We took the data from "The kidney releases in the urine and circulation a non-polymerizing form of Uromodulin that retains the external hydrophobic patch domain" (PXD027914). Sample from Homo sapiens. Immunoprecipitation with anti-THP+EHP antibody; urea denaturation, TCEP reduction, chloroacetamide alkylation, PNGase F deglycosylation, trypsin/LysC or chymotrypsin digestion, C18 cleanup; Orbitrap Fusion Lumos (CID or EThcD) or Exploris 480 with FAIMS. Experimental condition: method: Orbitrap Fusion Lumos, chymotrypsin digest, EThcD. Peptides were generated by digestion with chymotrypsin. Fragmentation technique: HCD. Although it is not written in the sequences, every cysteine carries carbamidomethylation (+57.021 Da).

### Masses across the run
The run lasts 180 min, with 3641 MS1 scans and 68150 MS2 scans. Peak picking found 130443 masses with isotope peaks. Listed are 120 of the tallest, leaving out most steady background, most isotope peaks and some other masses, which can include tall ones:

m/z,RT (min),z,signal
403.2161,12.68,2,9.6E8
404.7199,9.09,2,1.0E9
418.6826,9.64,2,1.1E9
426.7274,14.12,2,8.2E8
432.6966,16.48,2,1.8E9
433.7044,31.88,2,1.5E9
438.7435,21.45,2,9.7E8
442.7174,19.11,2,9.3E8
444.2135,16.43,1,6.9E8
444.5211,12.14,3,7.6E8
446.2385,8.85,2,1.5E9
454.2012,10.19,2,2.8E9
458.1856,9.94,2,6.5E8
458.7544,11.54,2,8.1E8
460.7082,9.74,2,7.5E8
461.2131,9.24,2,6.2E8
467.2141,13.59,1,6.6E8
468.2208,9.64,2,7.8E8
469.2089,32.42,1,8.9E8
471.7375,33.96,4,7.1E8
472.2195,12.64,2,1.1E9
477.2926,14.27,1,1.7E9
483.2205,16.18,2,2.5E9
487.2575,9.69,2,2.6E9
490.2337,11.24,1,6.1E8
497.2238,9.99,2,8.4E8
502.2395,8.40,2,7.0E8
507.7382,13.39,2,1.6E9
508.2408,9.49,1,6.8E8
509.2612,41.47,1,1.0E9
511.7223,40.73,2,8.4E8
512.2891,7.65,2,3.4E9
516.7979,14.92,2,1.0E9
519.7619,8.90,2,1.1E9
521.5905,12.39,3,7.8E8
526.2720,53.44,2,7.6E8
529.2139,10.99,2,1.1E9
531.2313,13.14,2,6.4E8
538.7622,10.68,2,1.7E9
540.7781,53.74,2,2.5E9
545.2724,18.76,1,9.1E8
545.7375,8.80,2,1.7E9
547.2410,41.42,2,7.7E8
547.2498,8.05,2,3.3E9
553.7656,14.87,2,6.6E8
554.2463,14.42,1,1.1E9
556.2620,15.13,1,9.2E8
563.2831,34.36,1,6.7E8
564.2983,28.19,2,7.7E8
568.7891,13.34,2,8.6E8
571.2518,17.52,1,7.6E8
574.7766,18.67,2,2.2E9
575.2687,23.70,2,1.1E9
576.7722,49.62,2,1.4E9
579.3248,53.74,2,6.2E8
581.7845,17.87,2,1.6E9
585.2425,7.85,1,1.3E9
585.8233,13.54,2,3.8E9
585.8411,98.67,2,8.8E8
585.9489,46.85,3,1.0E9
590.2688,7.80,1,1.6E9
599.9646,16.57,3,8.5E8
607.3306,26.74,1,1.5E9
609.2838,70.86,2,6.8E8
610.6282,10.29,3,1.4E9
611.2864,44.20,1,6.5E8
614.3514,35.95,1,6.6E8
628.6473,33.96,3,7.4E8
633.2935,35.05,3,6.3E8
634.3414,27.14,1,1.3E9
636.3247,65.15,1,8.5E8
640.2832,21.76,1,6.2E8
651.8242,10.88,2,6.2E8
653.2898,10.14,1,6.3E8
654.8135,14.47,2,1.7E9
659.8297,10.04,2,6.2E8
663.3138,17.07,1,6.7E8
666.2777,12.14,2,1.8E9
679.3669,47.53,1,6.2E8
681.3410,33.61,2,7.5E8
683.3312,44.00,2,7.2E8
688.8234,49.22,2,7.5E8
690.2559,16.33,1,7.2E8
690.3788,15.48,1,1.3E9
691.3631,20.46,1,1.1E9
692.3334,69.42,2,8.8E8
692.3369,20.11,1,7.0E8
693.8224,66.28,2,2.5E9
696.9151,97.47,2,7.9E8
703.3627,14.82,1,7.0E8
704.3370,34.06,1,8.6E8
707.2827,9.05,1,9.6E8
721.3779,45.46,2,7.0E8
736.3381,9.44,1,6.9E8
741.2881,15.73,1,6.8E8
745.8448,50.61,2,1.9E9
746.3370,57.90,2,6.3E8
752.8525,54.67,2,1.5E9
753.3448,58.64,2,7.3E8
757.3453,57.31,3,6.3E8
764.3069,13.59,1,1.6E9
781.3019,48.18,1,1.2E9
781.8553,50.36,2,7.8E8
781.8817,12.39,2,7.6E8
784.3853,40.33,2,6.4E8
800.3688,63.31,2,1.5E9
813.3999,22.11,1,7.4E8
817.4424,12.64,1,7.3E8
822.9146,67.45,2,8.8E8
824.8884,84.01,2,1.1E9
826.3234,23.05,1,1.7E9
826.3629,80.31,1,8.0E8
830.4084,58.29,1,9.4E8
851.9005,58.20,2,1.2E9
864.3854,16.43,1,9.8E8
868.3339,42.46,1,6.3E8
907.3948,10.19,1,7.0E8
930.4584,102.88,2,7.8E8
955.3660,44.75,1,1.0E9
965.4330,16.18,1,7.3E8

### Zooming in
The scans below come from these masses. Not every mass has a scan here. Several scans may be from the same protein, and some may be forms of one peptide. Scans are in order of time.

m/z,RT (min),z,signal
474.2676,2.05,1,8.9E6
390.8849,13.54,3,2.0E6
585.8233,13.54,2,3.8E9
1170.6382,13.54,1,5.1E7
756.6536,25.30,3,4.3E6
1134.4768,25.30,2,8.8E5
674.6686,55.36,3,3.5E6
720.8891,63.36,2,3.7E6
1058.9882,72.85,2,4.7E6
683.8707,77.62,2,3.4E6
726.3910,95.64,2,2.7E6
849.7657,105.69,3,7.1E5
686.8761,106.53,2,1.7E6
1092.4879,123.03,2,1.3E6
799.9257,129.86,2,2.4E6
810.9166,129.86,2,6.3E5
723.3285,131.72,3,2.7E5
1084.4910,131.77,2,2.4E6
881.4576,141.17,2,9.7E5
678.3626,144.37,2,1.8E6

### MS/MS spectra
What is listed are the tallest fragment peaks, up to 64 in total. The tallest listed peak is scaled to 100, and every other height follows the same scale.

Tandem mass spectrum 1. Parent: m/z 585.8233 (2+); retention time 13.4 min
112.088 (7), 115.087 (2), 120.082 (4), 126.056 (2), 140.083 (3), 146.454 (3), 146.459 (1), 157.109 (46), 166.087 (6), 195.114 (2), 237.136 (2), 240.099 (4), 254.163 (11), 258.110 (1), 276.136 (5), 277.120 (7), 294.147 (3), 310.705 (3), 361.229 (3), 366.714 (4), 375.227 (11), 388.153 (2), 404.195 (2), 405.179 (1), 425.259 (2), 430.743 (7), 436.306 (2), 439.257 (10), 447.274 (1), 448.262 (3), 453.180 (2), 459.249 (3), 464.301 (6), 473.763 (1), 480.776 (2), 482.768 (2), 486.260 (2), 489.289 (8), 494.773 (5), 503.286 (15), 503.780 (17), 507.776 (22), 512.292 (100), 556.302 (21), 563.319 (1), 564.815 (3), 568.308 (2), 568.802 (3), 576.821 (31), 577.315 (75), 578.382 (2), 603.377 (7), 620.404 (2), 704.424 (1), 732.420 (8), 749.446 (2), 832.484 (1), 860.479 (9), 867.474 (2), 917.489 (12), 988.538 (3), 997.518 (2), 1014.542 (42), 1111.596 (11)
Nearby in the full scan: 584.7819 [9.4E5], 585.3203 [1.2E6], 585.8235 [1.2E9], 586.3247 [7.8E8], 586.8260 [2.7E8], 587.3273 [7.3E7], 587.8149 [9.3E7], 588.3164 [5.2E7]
Possible identities:
- RPPLREQQF - 99%
Peak assignments: 166.087 y1, 294.147 y2, 917.489 y7, 459.249 y7 2+, 1014.542 y8, 507.776 y8 2+, 254.163 b2, 464.301 b4, 620.404 b5, 310.705 b5 2+, 749.446 b6, 375.227 b6 2+, 439.257 b7 2+, 503.286 b8 2+, 276.136 y2-H2O, 277.120 y2-NH3, 404.195 y3-H2O, 405.179 y3-NH3, 997.518 y8-NH3, 237.136 b2-NH3, 447.274 b4-NH3, 603.377 b5-NH3, 732.420 b6-NH3, 366.714 b6-NH3 2+, 860.479 b7-NH3, 430.743 b7-NH3 2+, 988.538 b8-NH3, 494.773 b8-NH3 2+, 436.306 a4, 576.821 precursor-H2O 2+, 577.315 precursor-NH3 2+, 195.114 internal PP, 240.099 internal EQ-H2O, 258.110 internal EQ, 112.088 imm R-NH3, 120.082 imm F

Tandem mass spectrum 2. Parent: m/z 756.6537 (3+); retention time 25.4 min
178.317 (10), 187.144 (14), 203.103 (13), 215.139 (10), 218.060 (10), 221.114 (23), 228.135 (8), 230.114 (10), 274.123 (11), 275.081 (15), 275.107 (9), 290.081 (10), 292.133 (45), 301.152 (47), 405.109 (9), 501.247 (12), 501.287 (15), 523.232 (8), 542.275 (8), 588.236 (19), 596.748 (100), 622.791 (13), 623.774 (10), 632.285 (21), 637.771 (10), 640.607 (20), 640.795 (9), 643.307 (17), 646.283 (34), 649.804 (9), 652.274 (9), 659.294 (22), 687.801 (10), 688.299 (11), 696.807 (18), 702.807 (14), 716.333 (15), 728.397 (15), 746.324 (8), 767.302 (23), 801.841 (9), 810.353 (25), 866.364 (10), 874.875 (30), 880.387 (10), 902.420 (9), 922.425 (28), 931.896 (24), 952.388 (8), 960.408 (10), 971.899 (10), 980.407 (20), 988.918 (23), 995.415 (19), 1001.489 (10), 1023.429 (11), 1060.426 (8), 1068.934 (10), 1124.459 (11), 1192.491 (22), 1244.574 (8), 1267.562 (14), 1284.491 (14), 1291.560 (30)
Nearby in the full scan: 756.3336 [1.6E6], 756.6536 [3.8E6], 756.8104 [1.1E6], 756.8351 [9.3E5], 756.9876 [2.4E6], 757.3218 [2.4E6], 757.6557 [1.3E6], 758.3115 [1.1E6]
Possible identities:
- GGRLCDKDVNECSQENGGCL - 99%
From: Growth arrest-specific protein 6 (GAS6, Q14393)
Peak assignments: 292.133 y2, 659.294 b6, 902.420 b8, 1001.489 b9, 501.247 b9 2+, 1244.574 b11, 622.791 b11 2+, 702.807 b12 2+, 746.324 b13 2+, 810.353 b14 2+, 874.875 b15 2+, 931.896 b16 2+, 960.408 b17 2+, 988.918 b18 2+, 1068.934 b19 2+, 274.123 y2-H2O, 801.841 b14-NH3 2+, 866.364 b15-NH3 2+, 980.407 b18-NH3 2+, 1060.426 b19-NH3 2+, 275.081 internal GGC

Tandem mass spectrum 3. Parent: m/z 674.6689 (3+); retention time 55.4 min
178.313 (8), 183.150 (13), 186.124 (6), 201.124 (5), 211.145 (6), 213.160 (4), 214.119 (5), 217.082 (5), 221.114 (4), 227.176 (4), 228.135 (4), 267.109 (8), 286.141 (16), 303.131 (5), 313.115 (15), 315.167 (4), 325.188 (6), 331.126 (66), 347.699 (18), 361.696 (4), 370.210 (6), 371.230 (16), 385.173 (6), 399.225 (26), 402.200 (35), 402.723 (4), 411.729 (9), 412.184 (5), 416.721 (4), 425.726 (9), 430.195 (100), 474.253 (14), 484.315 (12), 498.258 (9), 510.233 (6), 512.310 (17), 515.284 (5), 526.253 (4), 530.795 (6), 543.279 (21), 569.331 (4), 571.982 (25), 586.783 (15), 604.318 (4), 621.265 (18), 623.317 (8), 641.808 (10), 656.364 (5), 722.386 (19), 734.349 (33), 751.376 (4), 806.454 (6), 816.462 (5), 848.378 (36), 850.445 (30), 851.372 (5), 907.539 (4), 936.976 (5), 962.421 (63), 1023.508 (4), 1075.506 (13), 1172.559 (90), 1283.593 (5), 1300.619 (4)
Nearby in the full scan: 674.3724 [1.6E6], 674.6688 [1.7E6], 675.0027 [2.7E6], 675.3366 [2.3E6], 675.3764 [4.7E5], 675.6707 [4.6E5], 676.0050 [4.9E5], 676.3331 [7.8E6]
Possible identities:
- HEKDLVQPINPRLDGCM - 99%
From: Growth arrest-specific protein 6 (GAS6, Q14393)
Peak assignments: 848.378 y7, 962.421 y8, 1075.506 y9, 1172.559 y10, 586.783 y10 2+, 1300.619 y11, 267.109 b2, 510.233 b4, 623.317 b5, 722.386 b6, 361.696 b6 2+, 850.445 b7, 425.726 b7 2+, 474.253 b8 2+, 530.795 b9 2+, 936.976 b16 2+, 1283.593 y11-NH3, 641.808 y11-H2O 2+, 416.721 b7-H2O 2+, 286.141 internal LDG, 325.188 internal VQP

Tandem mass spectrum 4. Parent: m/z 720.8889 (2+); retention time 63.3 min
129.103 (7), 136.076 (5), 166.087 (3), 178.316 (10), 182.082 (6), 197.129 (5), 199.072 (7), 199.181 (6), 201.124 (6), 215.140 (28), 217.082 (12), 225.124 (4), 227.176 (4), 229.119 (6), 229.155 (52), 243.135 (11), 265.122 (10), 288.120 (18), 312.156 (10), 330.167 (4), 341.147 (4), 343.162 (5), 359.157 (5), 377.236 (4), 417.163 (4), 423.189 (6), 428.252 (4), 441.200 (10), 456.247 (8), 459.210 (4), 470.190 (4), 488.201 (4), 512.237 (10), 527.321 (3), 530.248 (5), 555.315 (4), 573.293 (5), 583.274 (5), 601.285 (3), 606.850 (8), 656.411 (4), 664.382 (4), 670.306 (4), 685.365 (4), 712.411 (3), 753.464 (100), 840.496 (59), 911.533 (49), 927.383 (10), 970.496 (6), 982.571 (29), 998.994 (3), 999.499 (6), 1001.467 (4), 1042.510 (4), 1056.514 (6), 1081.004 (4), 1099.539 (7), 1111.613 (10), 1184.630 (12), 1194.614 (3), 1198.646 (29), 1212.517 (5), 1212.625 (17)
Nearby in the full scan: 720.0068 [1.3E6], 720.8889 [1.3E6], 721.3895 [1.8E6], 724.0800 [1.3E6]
Possible identities:
- EISEAASPGTRIPL - 99%
From: Protocadherin-19 (PCDH19, Q8TAB3)
Peak assignments: 229.155 y2, 656.411 y6, 753.464 y7, 377.236 y7 2+, 840.496 y8, 911.533 y9, 982.571 y10, 1111.613 y11, 1198.646 y12, 243.135 b2, 330.167 b3, 459.210 b4, 530.248 b5, 601.285 b6, 1099.539 b11, 1212.625 b12, 225.124 b2-H2O, 312.156 b3-H2O, 441.200 b4-H2O, 512.237 b5-H2O, 583.274 b6-H2O, 670.306 b7-H2O, 1194.614 b12-H2O, 215.140 a2, 573.293 a6, 1184.630 a12, 199.072 internal SE-H2O, 201.124 internal IS, 217.082 internal SE, 288.120 internal SEA, 343.162 internal SPGT, 359.157 internal SEAA

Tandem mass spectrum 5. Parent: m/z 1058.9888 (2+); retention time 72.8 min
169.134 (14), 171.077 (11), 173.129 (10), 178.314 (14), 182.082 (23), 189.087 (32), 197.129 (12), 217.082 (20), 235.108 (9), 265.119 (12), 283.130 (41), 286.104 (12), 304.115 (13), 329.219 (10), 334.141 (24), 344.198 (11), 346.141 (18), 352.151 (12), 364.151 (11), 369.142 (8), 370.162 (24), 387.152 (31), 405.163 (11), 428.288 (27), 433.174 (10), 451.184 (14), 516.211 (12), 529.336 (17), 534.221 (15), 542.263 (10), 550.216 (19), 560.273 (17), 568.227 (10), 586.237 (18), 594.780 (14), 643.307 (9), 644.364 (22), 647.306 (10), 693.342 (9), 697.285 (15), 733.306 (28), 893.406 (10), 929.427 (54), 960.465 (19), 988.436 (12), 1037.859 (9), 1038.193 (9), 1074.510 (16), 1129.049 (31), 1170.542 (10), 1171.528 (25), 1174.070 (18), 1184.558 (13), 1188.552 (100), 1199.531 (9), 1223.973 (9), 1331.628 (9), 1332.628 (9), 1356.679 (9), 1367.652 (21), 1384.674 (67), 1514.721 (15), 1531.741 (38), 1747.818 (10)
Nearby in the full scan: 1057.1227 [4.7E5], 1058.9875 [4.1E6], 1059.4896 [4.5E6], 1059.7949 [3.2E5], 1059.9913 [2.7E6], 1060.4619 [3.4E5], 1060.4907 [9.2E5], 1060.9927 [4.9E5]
Possible identities:
- SIKVTDSNDNNPVFSESTY - 99%
From: Protocadherin-19 (PCDH19, Q8TAB3)
Peak assignments: 182.082 y1, 283.130 y2, 370.162 y3, 586.237 y5, 733.306 y6, 929.427 y8, 329.219 b3, 428.288 b4, 529.336 b5, 644.364 b6, 960.465 b9, 1074.510 b10, 1188.552 b11, 594.780 b11 2+, 643.307 b12 2+, 1384.674 b13, 1531.741 b14, 1747.818 b16, 265.119 y2-H2O, 352.151 y3-H2O, 568.227 y5-H2O, 1170.542 b11-H2O, 1171.528 b11-NH3, 1367.652 b13-NH3, 1514.721 b14-NH3, 173.129 a2, 1356.679 a13, 169.134 internal PV-CO, 171.077 internal ST-H2O, 189.087 internal ST, 197.129 internal PV, 217.082 internal TD, 235.108 internal FS, 286.104 internal TDS-H2O, 304.115 internal TDS, 344.198 internal PVF, 346.141 internal FSE-H2O, 364.151 internal FSE, 405.163 internal SEST, 451.184 internal FSES, 560.273 internal PVFSE, 647.306 internal PVFSES

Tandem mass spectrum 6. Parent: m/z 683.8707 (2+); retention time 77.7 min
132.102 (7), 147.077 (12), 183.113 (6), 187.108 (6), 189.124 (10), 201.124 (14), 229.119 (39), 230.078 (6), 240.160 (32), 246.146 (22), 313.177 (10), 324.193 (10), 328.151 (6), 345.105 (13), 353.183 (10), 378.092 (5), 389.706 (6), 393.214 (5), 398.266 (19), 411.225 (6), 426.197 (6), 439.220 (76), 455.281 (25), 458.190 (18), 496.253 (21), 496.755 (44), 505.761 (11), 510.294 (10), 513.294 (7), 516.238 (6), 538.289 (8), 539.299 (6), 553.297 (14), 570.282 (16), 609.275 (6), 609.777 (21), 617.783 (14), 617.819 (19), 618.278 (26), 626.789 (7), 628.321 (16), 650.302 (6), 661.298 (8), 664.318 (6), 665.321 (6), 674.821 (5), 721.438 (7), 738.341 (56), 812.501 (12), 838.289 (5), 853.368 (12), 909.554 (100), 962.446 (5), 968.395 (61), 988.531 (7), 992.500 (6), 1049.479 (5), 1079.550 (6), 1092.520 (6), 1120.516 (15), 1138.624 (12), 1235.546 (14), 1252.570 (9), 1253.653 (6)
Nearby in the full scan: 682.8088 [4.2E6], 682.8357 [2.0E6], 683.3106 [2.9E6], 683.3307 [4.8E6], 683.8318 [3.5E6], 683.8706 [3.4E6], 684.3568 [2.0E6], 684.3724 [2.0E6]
Possible identities:
- LDGGDPPRLGTVGL - 99%
From: Protocadherin-19 (PCDH19, Q8TAB3)
Peak assignments: 132.102 y1, 189.124 y2, 812.501 y8, 909.554 y9, 455.281 y9 2+, 1138.624 y12, 1253.653 y13, 229.119 b2, 458.190 b5, 1079.550 b11, 201.124 a2, 230.078 internal DGG, 345.105 internal DGGD

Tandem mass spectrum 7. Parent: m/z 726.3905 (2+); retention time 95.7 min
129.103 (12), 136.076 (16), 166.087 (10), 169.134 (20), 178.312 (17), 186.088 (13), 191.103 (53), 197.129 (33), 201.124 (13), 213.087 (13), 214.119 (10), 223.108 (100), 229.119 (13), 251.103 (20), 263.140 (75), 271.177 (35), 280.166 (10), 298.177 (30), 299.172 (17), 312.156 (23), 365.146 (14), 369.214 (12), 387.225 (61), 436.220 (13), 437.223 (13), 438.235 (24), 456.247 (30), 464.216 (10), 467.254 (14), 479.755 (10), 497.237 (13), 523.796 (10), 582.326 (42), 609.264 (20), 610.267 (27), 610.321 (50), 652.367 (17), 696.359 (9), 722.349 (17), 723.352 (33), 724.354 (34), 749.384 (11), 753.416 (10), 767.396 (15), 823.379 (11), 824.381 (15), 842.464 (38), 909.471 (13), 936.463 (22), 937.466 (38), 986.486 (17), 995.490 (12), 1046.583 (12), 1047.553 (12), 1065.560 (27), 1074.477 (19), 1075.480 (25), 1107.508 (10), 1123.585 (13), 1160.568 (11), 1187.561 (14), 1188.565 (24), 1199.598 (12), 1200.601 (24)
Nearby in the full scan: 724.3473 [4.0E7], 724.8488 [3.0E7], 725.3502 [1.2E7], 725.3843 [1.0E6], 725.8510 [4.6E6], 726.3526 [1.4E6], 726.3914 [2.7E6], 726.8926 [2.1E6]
Possible identities:
- AGGLPDVPVTSAPVTA - 90%
From: Growth arrest-specific protein 6 (GAS6, Q14393)
Peak assignments: 191.103 y2, 387.225 y4, 842.464 y9, 186.088 b3, 299.172 b4, 610.321 b7, 1065.560 b12, 369.214 y4-H2O, 1047.553 b12-H2O, 271.177 a4, 582.326 a7, 280.166 internal PVT-H2O, 298.177 internal PVT, 312.156 internal PDV, 456.247 internal PVTSA

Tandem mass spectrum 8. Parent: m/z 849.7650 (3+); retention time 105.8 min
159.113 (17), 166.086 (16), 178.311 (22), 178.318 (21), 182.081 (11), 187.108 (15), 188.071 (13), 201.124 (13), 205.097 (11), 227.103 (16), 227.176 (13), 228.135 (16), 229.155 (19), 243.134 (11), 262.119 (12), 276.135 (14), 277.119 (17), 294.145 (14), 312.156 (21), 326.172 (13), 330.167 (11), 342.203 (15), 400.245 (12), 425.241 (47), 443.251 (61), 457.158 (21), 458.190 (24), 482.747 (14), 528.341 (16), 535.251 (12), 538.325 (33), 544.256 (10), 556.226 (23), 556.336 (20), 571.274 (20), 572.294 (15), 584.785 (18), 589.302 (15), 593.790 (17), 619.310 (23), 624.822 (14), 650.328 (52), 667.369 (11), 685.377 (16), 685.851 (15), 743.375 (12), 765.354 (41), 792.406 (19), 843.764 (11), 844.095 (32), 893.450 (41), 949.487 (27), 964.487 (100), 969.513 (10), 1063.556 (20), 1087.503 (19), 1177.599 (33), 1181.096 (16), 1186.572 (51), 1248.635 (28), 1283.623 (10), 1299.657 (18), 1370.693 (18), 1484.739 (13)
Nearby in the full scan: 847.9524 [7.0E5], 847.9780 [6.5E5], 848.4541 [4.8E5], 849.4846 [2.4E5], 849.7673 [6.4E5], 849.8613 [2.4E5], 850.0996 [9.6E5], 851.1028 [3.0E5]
Possible identities:
- SVEEEQRAGTVIANVAKDAREAGF - 99%
From: Protocadherin-19 (PCDH19, Q8TAB3)
Peak assignments: 166.086 y1, 294.145 y3, 650.328 y6, 765.354 y7, 893.450 y8, 964.487 y9, 482.747 y9 2+, 1063.556 y10, 1177.599 y11, 589.302 y11 2+, 1248.635 y12, 624.822 y12 2+, 1181.096 y22 2+, 187.108 b2, 1087.503 b10, 544.256 b10 2+, 1186.572 b11, 593.790 b11 2+, 1299.657 b12, 1370.693 b13, 685.851 b13 2+, 1484.739 b14, 792.406 b15 2+, 949.487 b18 2+, 205.097 y2-H2O, 276.135 y3-H2O, 556.226 b5-H2O, 535.251 b10-H2O 2+, 584.785 b11-H2O 2+, 159.113 a2, 843.764 precursor-H2O 3+, 844.095 precursor-NH3 3+, 201.124 internal TV

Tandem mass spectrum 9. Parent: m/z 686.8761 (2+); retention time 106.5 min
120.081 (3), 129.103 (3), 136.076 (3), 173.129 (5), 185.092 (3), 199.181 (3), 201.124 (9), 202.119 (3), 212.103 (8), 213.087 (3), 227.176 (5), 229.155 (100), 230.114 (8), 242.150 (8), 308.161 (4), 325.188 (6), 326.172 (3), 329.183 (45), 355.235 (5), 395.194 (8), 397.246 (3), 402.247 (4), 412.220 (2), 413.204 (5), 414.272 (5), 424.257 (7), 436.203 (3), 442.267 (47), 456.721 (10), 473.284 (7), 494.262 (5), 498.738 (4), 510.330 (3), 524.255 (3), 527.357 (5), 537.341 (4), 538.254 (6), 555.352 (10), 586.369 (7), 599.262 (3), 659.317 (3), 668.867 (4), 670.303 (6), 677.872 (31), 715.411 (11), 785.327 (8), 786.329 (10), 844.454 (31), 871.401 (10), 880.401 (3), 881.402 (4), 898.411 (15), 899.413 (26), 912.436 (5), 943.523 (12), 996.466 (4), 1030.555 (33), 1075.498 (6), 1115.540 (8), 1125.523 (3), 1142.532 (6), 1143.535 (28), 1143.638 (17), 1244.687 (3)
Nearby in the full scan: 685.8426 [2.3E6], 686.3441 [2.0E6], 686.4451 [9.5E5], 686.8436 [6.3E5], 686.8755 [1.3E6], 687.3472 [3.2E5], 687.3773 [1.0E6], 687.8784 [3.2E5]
Possible identities:
- QTISVEELARNL - 99%
From: Growth arrest-specific protein 6 (GAS6, Q14393)
Peak assignments: 402.247 y3, 473.284 y4, 586.369 y5, 715.411 y6, 844.454 y7, 943.523 y8, 1030.555 y9, 1143.638 y10, 1244.687 y11, 230.114 b2, 212.103 b2-H2O, 213.087 b2-NH3, 325.188 b3-H2O, 326.172 b3-NH3, 412.220 b4-H2O, 413.204 b4-NH3, 202.119 a2, 677.872 precursor-H2O 2+

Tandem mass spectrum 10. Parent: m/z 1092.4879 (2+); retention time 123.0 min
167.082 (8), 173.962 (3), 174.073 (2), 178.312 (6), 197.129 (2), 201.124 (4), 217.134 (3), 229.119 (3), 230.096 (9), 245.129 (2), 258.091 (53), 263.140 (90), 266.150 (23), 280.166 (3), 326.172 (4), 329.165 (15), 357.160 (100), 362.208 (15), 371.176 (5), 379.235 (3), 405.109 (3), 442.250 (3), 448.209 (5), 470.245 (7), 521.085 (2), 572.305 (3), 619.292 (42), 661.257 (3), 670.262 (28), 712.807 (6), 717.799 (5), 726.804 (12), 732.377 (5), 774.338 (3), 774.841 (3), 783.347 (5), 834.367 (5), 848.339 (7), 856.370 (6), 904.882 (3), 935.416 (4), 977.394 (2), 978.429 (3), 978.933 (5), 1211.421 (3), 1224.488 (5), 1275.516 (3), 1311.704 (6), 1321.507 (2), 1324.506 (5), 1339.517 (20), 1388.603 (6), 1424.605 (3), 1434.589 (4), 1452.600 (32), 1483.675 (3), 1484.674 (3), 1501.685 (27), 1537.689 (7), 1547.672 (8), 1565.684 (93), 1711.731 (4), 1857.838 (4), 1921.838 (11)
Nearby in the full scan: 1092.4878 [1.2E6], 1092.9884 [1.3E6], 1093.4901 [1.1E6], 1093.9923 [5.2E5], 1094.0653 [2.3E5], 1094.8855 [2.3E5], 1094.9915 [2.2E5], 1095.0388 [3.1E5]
Possible identities:
- KLSQDM[Oxidation]DTCEDILPCVPF - 99%
From: Growth arrest-specific protein 6 (GAS6, Q14393)
Peak assignments: 263.140 y2, 362.208 y3, 619.292 y5, 732.377 y6, 572.305 b5, 834.367 b7, 935.416 b8, 1224.488 b10, 1339.517 b11, 670.262 b11 2+, 1452.600 b12, 726.804 b12 2+, 1565.684 b13, 783.347 b13 2+, 1921.838 b16, 245.129 y2-H2O, 1275.516 b11-CH4SO, 1321.507 b11-H2O, 661.257 b11-H2O 2+, 1388.603 b12-CH4SO, 1434.589 b12-H2O, 717.799 b12-H2O 2+, 1501.685 b13-CH4SO, 1547.672 b13-H2O, 774.338 b13-H2O 2+, 774.841 b13-NH3 2+, 1857.838 b16-CH4SO, 1424.605 a12, 1537.689 a13, 197.129 internal VP, 201.124 internal LS, 229.119 internal DI, 230.096 internal PC-CO, 258.091 internal PC, 357.160 internal PCV, 371.176 internal LPC, 405.109 internal CED, 470.245 internal LPCV

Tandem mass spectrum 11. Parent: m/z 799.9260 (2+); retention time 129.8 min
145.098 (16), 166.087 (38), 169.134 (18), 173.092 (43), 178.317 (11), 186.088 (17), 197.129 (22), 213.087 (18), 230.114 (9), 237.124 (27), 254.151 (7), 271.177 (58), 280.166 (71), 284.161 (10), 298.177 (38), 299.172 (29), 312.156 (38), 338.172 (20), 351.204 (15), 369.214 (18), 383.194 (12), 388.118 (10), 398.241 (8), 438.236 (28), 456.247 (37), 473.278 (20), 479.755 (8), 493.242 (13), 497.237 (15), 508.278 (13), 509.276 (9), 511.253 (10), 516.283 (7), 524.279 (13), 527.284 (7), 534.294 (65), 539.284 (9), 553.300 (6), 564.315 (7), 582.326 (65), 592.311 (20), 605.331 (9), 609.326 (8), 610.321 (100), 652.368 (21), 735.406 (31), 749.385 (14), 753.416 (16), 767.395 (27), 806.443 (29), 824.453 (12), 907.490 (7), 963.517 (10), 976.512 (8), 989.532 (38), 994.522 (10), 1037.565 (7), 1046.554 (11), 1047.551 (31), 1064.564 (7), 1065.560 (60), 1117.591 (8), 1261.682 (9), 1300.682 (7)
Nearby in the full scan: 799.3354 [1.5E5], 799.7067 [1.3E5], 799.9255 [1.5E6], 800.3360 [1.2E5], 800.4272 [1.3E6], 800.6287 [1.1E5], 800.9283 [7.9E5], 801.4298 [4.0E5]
Against scan 7, this peptide measures about 147.07 Da heavier. Recurring here: scan 7's b3, b4, b7 and b12. Moved by the same mass: that scan's y2 to 338.172 (y3 here), y4 to 534.294 (y5 here), y9 to 989.532 (y10 here).
Possible identities:
- AGGLPDVPVTSAPVTAF - 99%
From: Growth arrest-specific protein 6 (GAS6, Q14393)
Peak assignments: 166.087 y1, 237.124 y2, 338.172 y3, 534.294 y5, 605.331 y6, 989.532 y10, 1300.682 y13, 186.088 b3, 299.172 b4, 511.253 b6, 610.321 b7, 806.443 b9, 907.490 b10, 994.522 b11, 1065.560 b12, 1261.682 b14, 516.283 y5-H2O, 493.242 b6-H2O, 592.311 b7-H2O, 976.512 b11-H2O, 1047.551 b12-H2O, 271.177 a4, 582.326 a7, 1037.565 a12, 280.166 internal PVT-H2O, 298.177 internal PVT, 312.156 internal PDV, 369.214 internal APVT, 383.194 internal GLPD, 456.247 internal PVTSA, 508.278 internal PDVPV, 553.300 internal PVTSAP, 609.326 internal PDVPVT

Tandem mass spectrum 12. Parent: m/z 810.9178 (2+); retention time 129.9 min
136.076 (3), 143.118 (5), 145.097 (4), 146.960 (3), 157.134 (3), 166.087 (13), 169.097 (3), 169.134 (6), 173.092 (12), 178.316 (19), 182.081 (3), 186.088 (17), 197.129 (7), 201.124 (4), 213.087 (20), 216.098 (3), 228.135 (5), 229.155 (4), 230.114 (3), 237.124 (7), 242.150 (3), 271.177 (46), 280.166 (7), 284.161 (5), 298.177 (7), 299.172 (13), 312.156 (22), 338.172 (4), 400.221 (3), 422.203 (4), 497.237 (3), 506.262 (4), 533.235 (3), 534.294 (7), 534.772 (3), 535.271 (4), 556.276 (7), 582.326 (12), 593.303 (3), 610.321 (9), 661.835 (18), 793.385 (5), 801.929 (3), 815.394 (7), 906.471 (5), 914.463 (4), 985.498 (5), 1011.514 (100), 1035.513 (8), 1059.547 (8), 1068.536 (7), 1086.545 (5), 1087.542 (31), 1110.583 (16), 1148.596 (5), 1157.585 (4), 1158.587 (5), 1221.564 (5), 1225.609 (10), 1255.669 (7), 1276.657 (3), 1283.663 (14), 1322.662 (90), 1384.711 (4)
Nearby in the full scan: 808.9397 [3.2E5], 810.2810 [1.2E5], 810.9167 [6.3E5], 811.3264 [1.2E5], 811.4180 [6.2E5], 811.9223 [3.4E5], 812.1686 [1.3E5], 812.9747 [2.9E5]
Possible identities: no reliable match

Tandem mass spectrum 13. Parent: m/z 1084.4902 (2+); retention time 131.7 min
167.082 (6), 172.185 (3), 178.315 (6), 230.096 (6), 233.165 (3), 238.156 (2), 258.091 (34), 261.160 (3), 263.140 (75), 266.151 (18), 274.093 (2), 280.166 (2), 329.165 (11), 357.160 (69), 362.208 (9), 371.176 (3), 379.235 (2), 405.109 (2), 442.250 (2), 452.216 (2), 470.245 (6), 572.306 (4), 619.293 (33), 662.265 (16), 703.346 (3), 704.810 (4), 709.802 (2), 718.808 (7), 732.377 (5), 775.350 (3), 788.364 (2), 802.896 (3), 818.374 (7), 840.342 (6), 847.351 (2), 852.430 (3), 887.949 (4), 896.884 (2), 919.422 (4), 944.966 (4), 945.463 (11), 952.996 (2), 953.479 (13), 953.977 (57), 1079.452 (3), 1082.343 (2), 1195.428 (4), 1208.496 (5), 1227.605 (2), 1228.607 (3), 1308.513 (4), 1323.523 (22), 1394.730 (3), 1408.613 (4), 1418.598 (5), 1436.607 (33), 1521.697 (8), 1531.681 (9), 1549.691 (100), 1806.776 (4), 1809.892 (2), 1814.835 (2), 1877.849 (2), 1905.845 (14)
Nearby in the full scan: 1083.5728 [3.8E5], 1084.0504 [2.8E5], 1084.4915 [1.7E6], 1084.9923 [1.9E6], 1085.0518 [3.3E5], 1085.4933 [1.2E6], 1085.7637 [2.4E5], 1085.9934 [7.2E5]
Against scan 10, the neutral mass is about 16.00 Da lighter. The peaks in common include scan 10's b5, y2, y3, y5 and y6. Moved by the same mass, divided by the ion's charge: scan 10's b7 to 818.374, b8 to 919.422, b10 to 1208.496, b11 to 1323.523, b11 2+ to 662.265.
Possible identities:
- KLSQDMDTCEDILPCVPF - 99%
From: Growth arrest-specific protein 6 (GAS6, Q14393)
Peak assignments: 263.140 y2, 362.208 y3, 619.293 y5, 732.377 y6, 572.306 b5, 703.346 b6, 818.374 b7, 919.422 b8, 1079.452 b9, 1208.496 b10, 1323.523 b11, 662.265 b11 2+, 1436.607 b12, 718.808 b12 2+, 1549.691 b13, 775.350 b13 2+, 1806.776 b15, 1905.845 b16, 1418.598 b12-H2O, 709.802 b12-H2O 2+, 1531.681 b13-H2O, 1408.613 a12, 1521.697 a13, 1877.849 a16, 230.096 internal PC-CO, 258.091 internal PC, 357.160 internal PCV, 371.176 internal LPC, 405.109 internal CED, 470.245 internal LPCV

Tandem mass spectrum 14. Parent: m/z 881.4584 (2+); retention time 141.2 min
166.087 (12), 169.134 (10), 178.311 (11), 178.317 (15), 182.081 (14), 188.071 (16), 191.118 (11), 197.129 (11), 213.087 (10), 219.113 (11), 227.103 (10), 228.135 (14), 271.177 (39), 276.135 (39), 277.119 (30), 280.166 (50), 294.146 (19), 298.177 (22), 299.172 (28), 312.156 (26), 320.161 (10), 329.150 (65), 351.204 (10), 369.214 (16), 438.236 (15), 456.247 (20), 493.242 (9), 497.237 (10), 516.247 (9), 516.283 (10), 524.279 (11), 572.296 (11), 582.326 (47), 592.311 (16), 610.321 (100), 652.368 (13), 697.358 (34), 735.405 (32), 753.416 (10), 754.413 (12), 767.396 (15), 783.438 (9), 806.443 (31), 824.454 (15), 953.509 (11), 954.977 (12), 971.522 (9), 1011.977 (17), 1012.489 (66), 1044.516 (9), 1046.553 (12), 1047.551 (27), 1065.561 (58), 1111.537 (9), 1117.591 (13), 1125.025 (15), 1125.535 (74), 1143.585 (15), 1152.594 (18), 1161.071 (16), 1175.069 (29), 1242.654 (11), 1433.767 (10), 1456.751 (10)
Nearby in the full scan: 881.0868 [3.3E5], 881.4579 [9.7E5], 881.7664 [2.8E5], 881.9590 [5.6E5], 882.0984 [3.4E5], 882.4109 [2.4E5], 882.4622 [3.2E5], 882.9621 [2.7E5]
Against scan 11, this peptide measures about 163.06 Da heavier. The peaks in common include scan 11's b4, b7, b9 and b12. Moved by the same mass: scan 11's y1 to 329.150 (y2 here), y5 to 697.358 (y6 here), y10 to 1152.594 (y11 here).
Possible identities:
- AGGLPDVPVTSAPVTAFY - 90%
From: Growth arrest-specific protein 6 (GAS6, Q14393)
Peak assignments: 182.081 y1, 329.150 y2, 697.358 y6, 1152.594 y11, 299.172 b4, 610.321 b7, 806.443 b9, 1065.561 b12, 1433.767 b16, 493.242 b6-H2O, 592.311 b7-H2O, 1047.551 b12-H2O, 271.177 a4, 582.326 a7, 228.135 internal GGL, 280.166 internal PVT-H2O, 298.177 internal PVT, 312.156 internal PDV, 320.161 internal TAF, 369.214 internal APVT, 456.247 internal PVTSA, 516.283 internal PVTAF

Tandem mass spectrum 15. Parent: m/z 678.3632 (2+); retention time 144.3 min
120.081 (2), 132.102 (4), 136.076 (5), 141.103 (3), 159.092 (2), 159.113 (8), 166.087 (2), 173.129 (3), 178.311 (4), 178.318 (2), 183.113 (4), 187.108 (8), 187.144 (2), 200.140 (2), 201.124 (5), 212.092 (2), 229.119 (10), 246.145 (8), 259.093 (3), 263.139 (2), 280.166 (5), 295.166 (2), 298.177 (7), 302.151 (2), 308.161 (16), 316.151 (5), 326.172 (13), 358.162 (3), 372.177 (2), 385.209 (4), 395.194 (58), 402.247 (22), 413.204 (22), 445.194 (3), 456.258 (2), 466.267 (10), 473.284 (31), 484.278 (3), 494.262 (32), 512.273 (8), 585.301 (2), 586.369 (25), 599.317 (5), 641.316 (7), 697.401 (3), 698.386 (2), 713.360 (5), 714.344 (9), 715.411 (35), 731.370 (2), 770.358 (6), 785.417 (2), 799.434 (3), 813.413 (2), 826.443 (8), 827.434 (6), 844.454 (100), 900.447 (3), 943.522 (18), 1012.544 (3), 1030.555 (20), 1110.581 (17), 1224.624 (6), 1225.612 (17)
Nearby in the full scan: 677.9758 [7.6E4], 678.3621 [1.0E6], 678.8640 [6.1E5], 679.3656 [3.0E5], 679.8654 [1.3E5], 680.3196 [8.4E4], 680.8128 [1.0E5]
Against scan 9, this peptide measures about 17.03 Da lighter. Recurring here: that scan's y3, y4, y5, y6, y7, y8 and y9.
Possible identities:
- [Gln->pyro-Glu]-QTISVEELARNL - 99%
From: Growth arrest-specific protein 6 (GAS6, Q14393)
Peak assignments: 132.102 y1, 246.145 y2, 402.247 y3, 473.284 y4, 586.369 y5, 715.411 y6, 844.454 y7, 943.522 y8, 1030.555 y9, 326.172 b3, 413.204 b4, 512.273 b5, 641.316 b6, 770.358 b7, 1110.581 b10, 1224.624 b11, 229.119 y2-NH3, 456.258 y4-NH3, 697.401 y6-H2O, 698.386 y6-NH3, 826.443 y7-H2O, 827.434 y7-NH3, 1012.544 y9-H2O, 308.161 b3-H2O, 395.194 b4-H2O, 494.262 b5-H2O, 298.177 a3, 385.209 a4, 484.278 a5, 159.113 internal SV-CO, 173.129 internal IS-CO, 183.113 internal IS-H2O, 187.108 internal SV, 201.124 internal IS, 259.093 internal EE, 316.151 internal SVE, 358.162 internal VEE, 372.177 internal EEL, 445.194 internal SVEE

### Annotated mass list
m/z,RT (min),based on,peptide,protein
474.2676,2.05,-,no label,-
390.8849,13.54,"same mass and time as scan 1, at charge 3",RPPLREQQF,-
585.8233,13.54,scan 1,RPPLREQQF,-
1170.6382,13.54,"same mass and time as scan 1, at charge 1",RPPLREQQF,-
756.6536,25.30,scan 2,GGRLCDKDVNECSQENGGCL,GAS6
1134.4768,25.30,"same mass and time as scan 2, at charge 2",GGRLCDKDVNECSQENGGCL,GAS6
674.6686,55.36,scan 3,HEKDLVQPINPRLDGCM,GAS6
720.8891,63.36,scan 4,EISEAASPGTRIPL,PCDH19
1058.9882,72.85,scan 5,SIKVTDSNDNNPVFSESTY,PCDH19
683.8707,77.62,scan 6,LDGGDPPRLGTVGL,PCDH19
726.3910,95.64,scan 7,AGGLPDVPVTSAPVTA,GAS6
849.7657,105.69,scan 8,SVEEEQRAGTVIANVAKDAREAGF,PCDH19
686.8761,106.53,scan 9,QTISVEELARNL,GAS6
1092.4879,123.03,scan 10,KLSQDM[Oxidation]DTCEDILPCVPF,GAS6
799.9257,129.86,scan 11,AGGLPDVPVTSAPVTAF,GAS6
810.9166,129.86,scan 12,no label,-
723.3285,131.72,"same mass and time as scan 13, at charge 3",KLSQDMDTCEDILPCVPF,GAS6
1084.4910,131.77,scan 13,KLSQDMDTCEDILPCVPF,GAS6
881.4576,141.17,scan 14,AGGLPDVPVTSAPVTAFY,GAS6
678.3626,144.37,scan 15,[Gln->pyro-Glu]-QTISVEELARNL,GAS6

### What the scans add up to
- Scans 2, 3, 7, 9, 10, 11, 13, 14 and 15: 7 peptides of Growth arrest-specific protein 6 (GAS6, Q14393). These scans cover residues 149-168, 269-286, 380-391, 429-445 and 623-640 of its 678 residues.
- Scans 4, 5, 6 and 8: 4 peptides of Protocadherin-19 (PCDH19, Q8TAB3). These scans cover residues 28-51, 137-150 and 211-243 of its 1148 residues.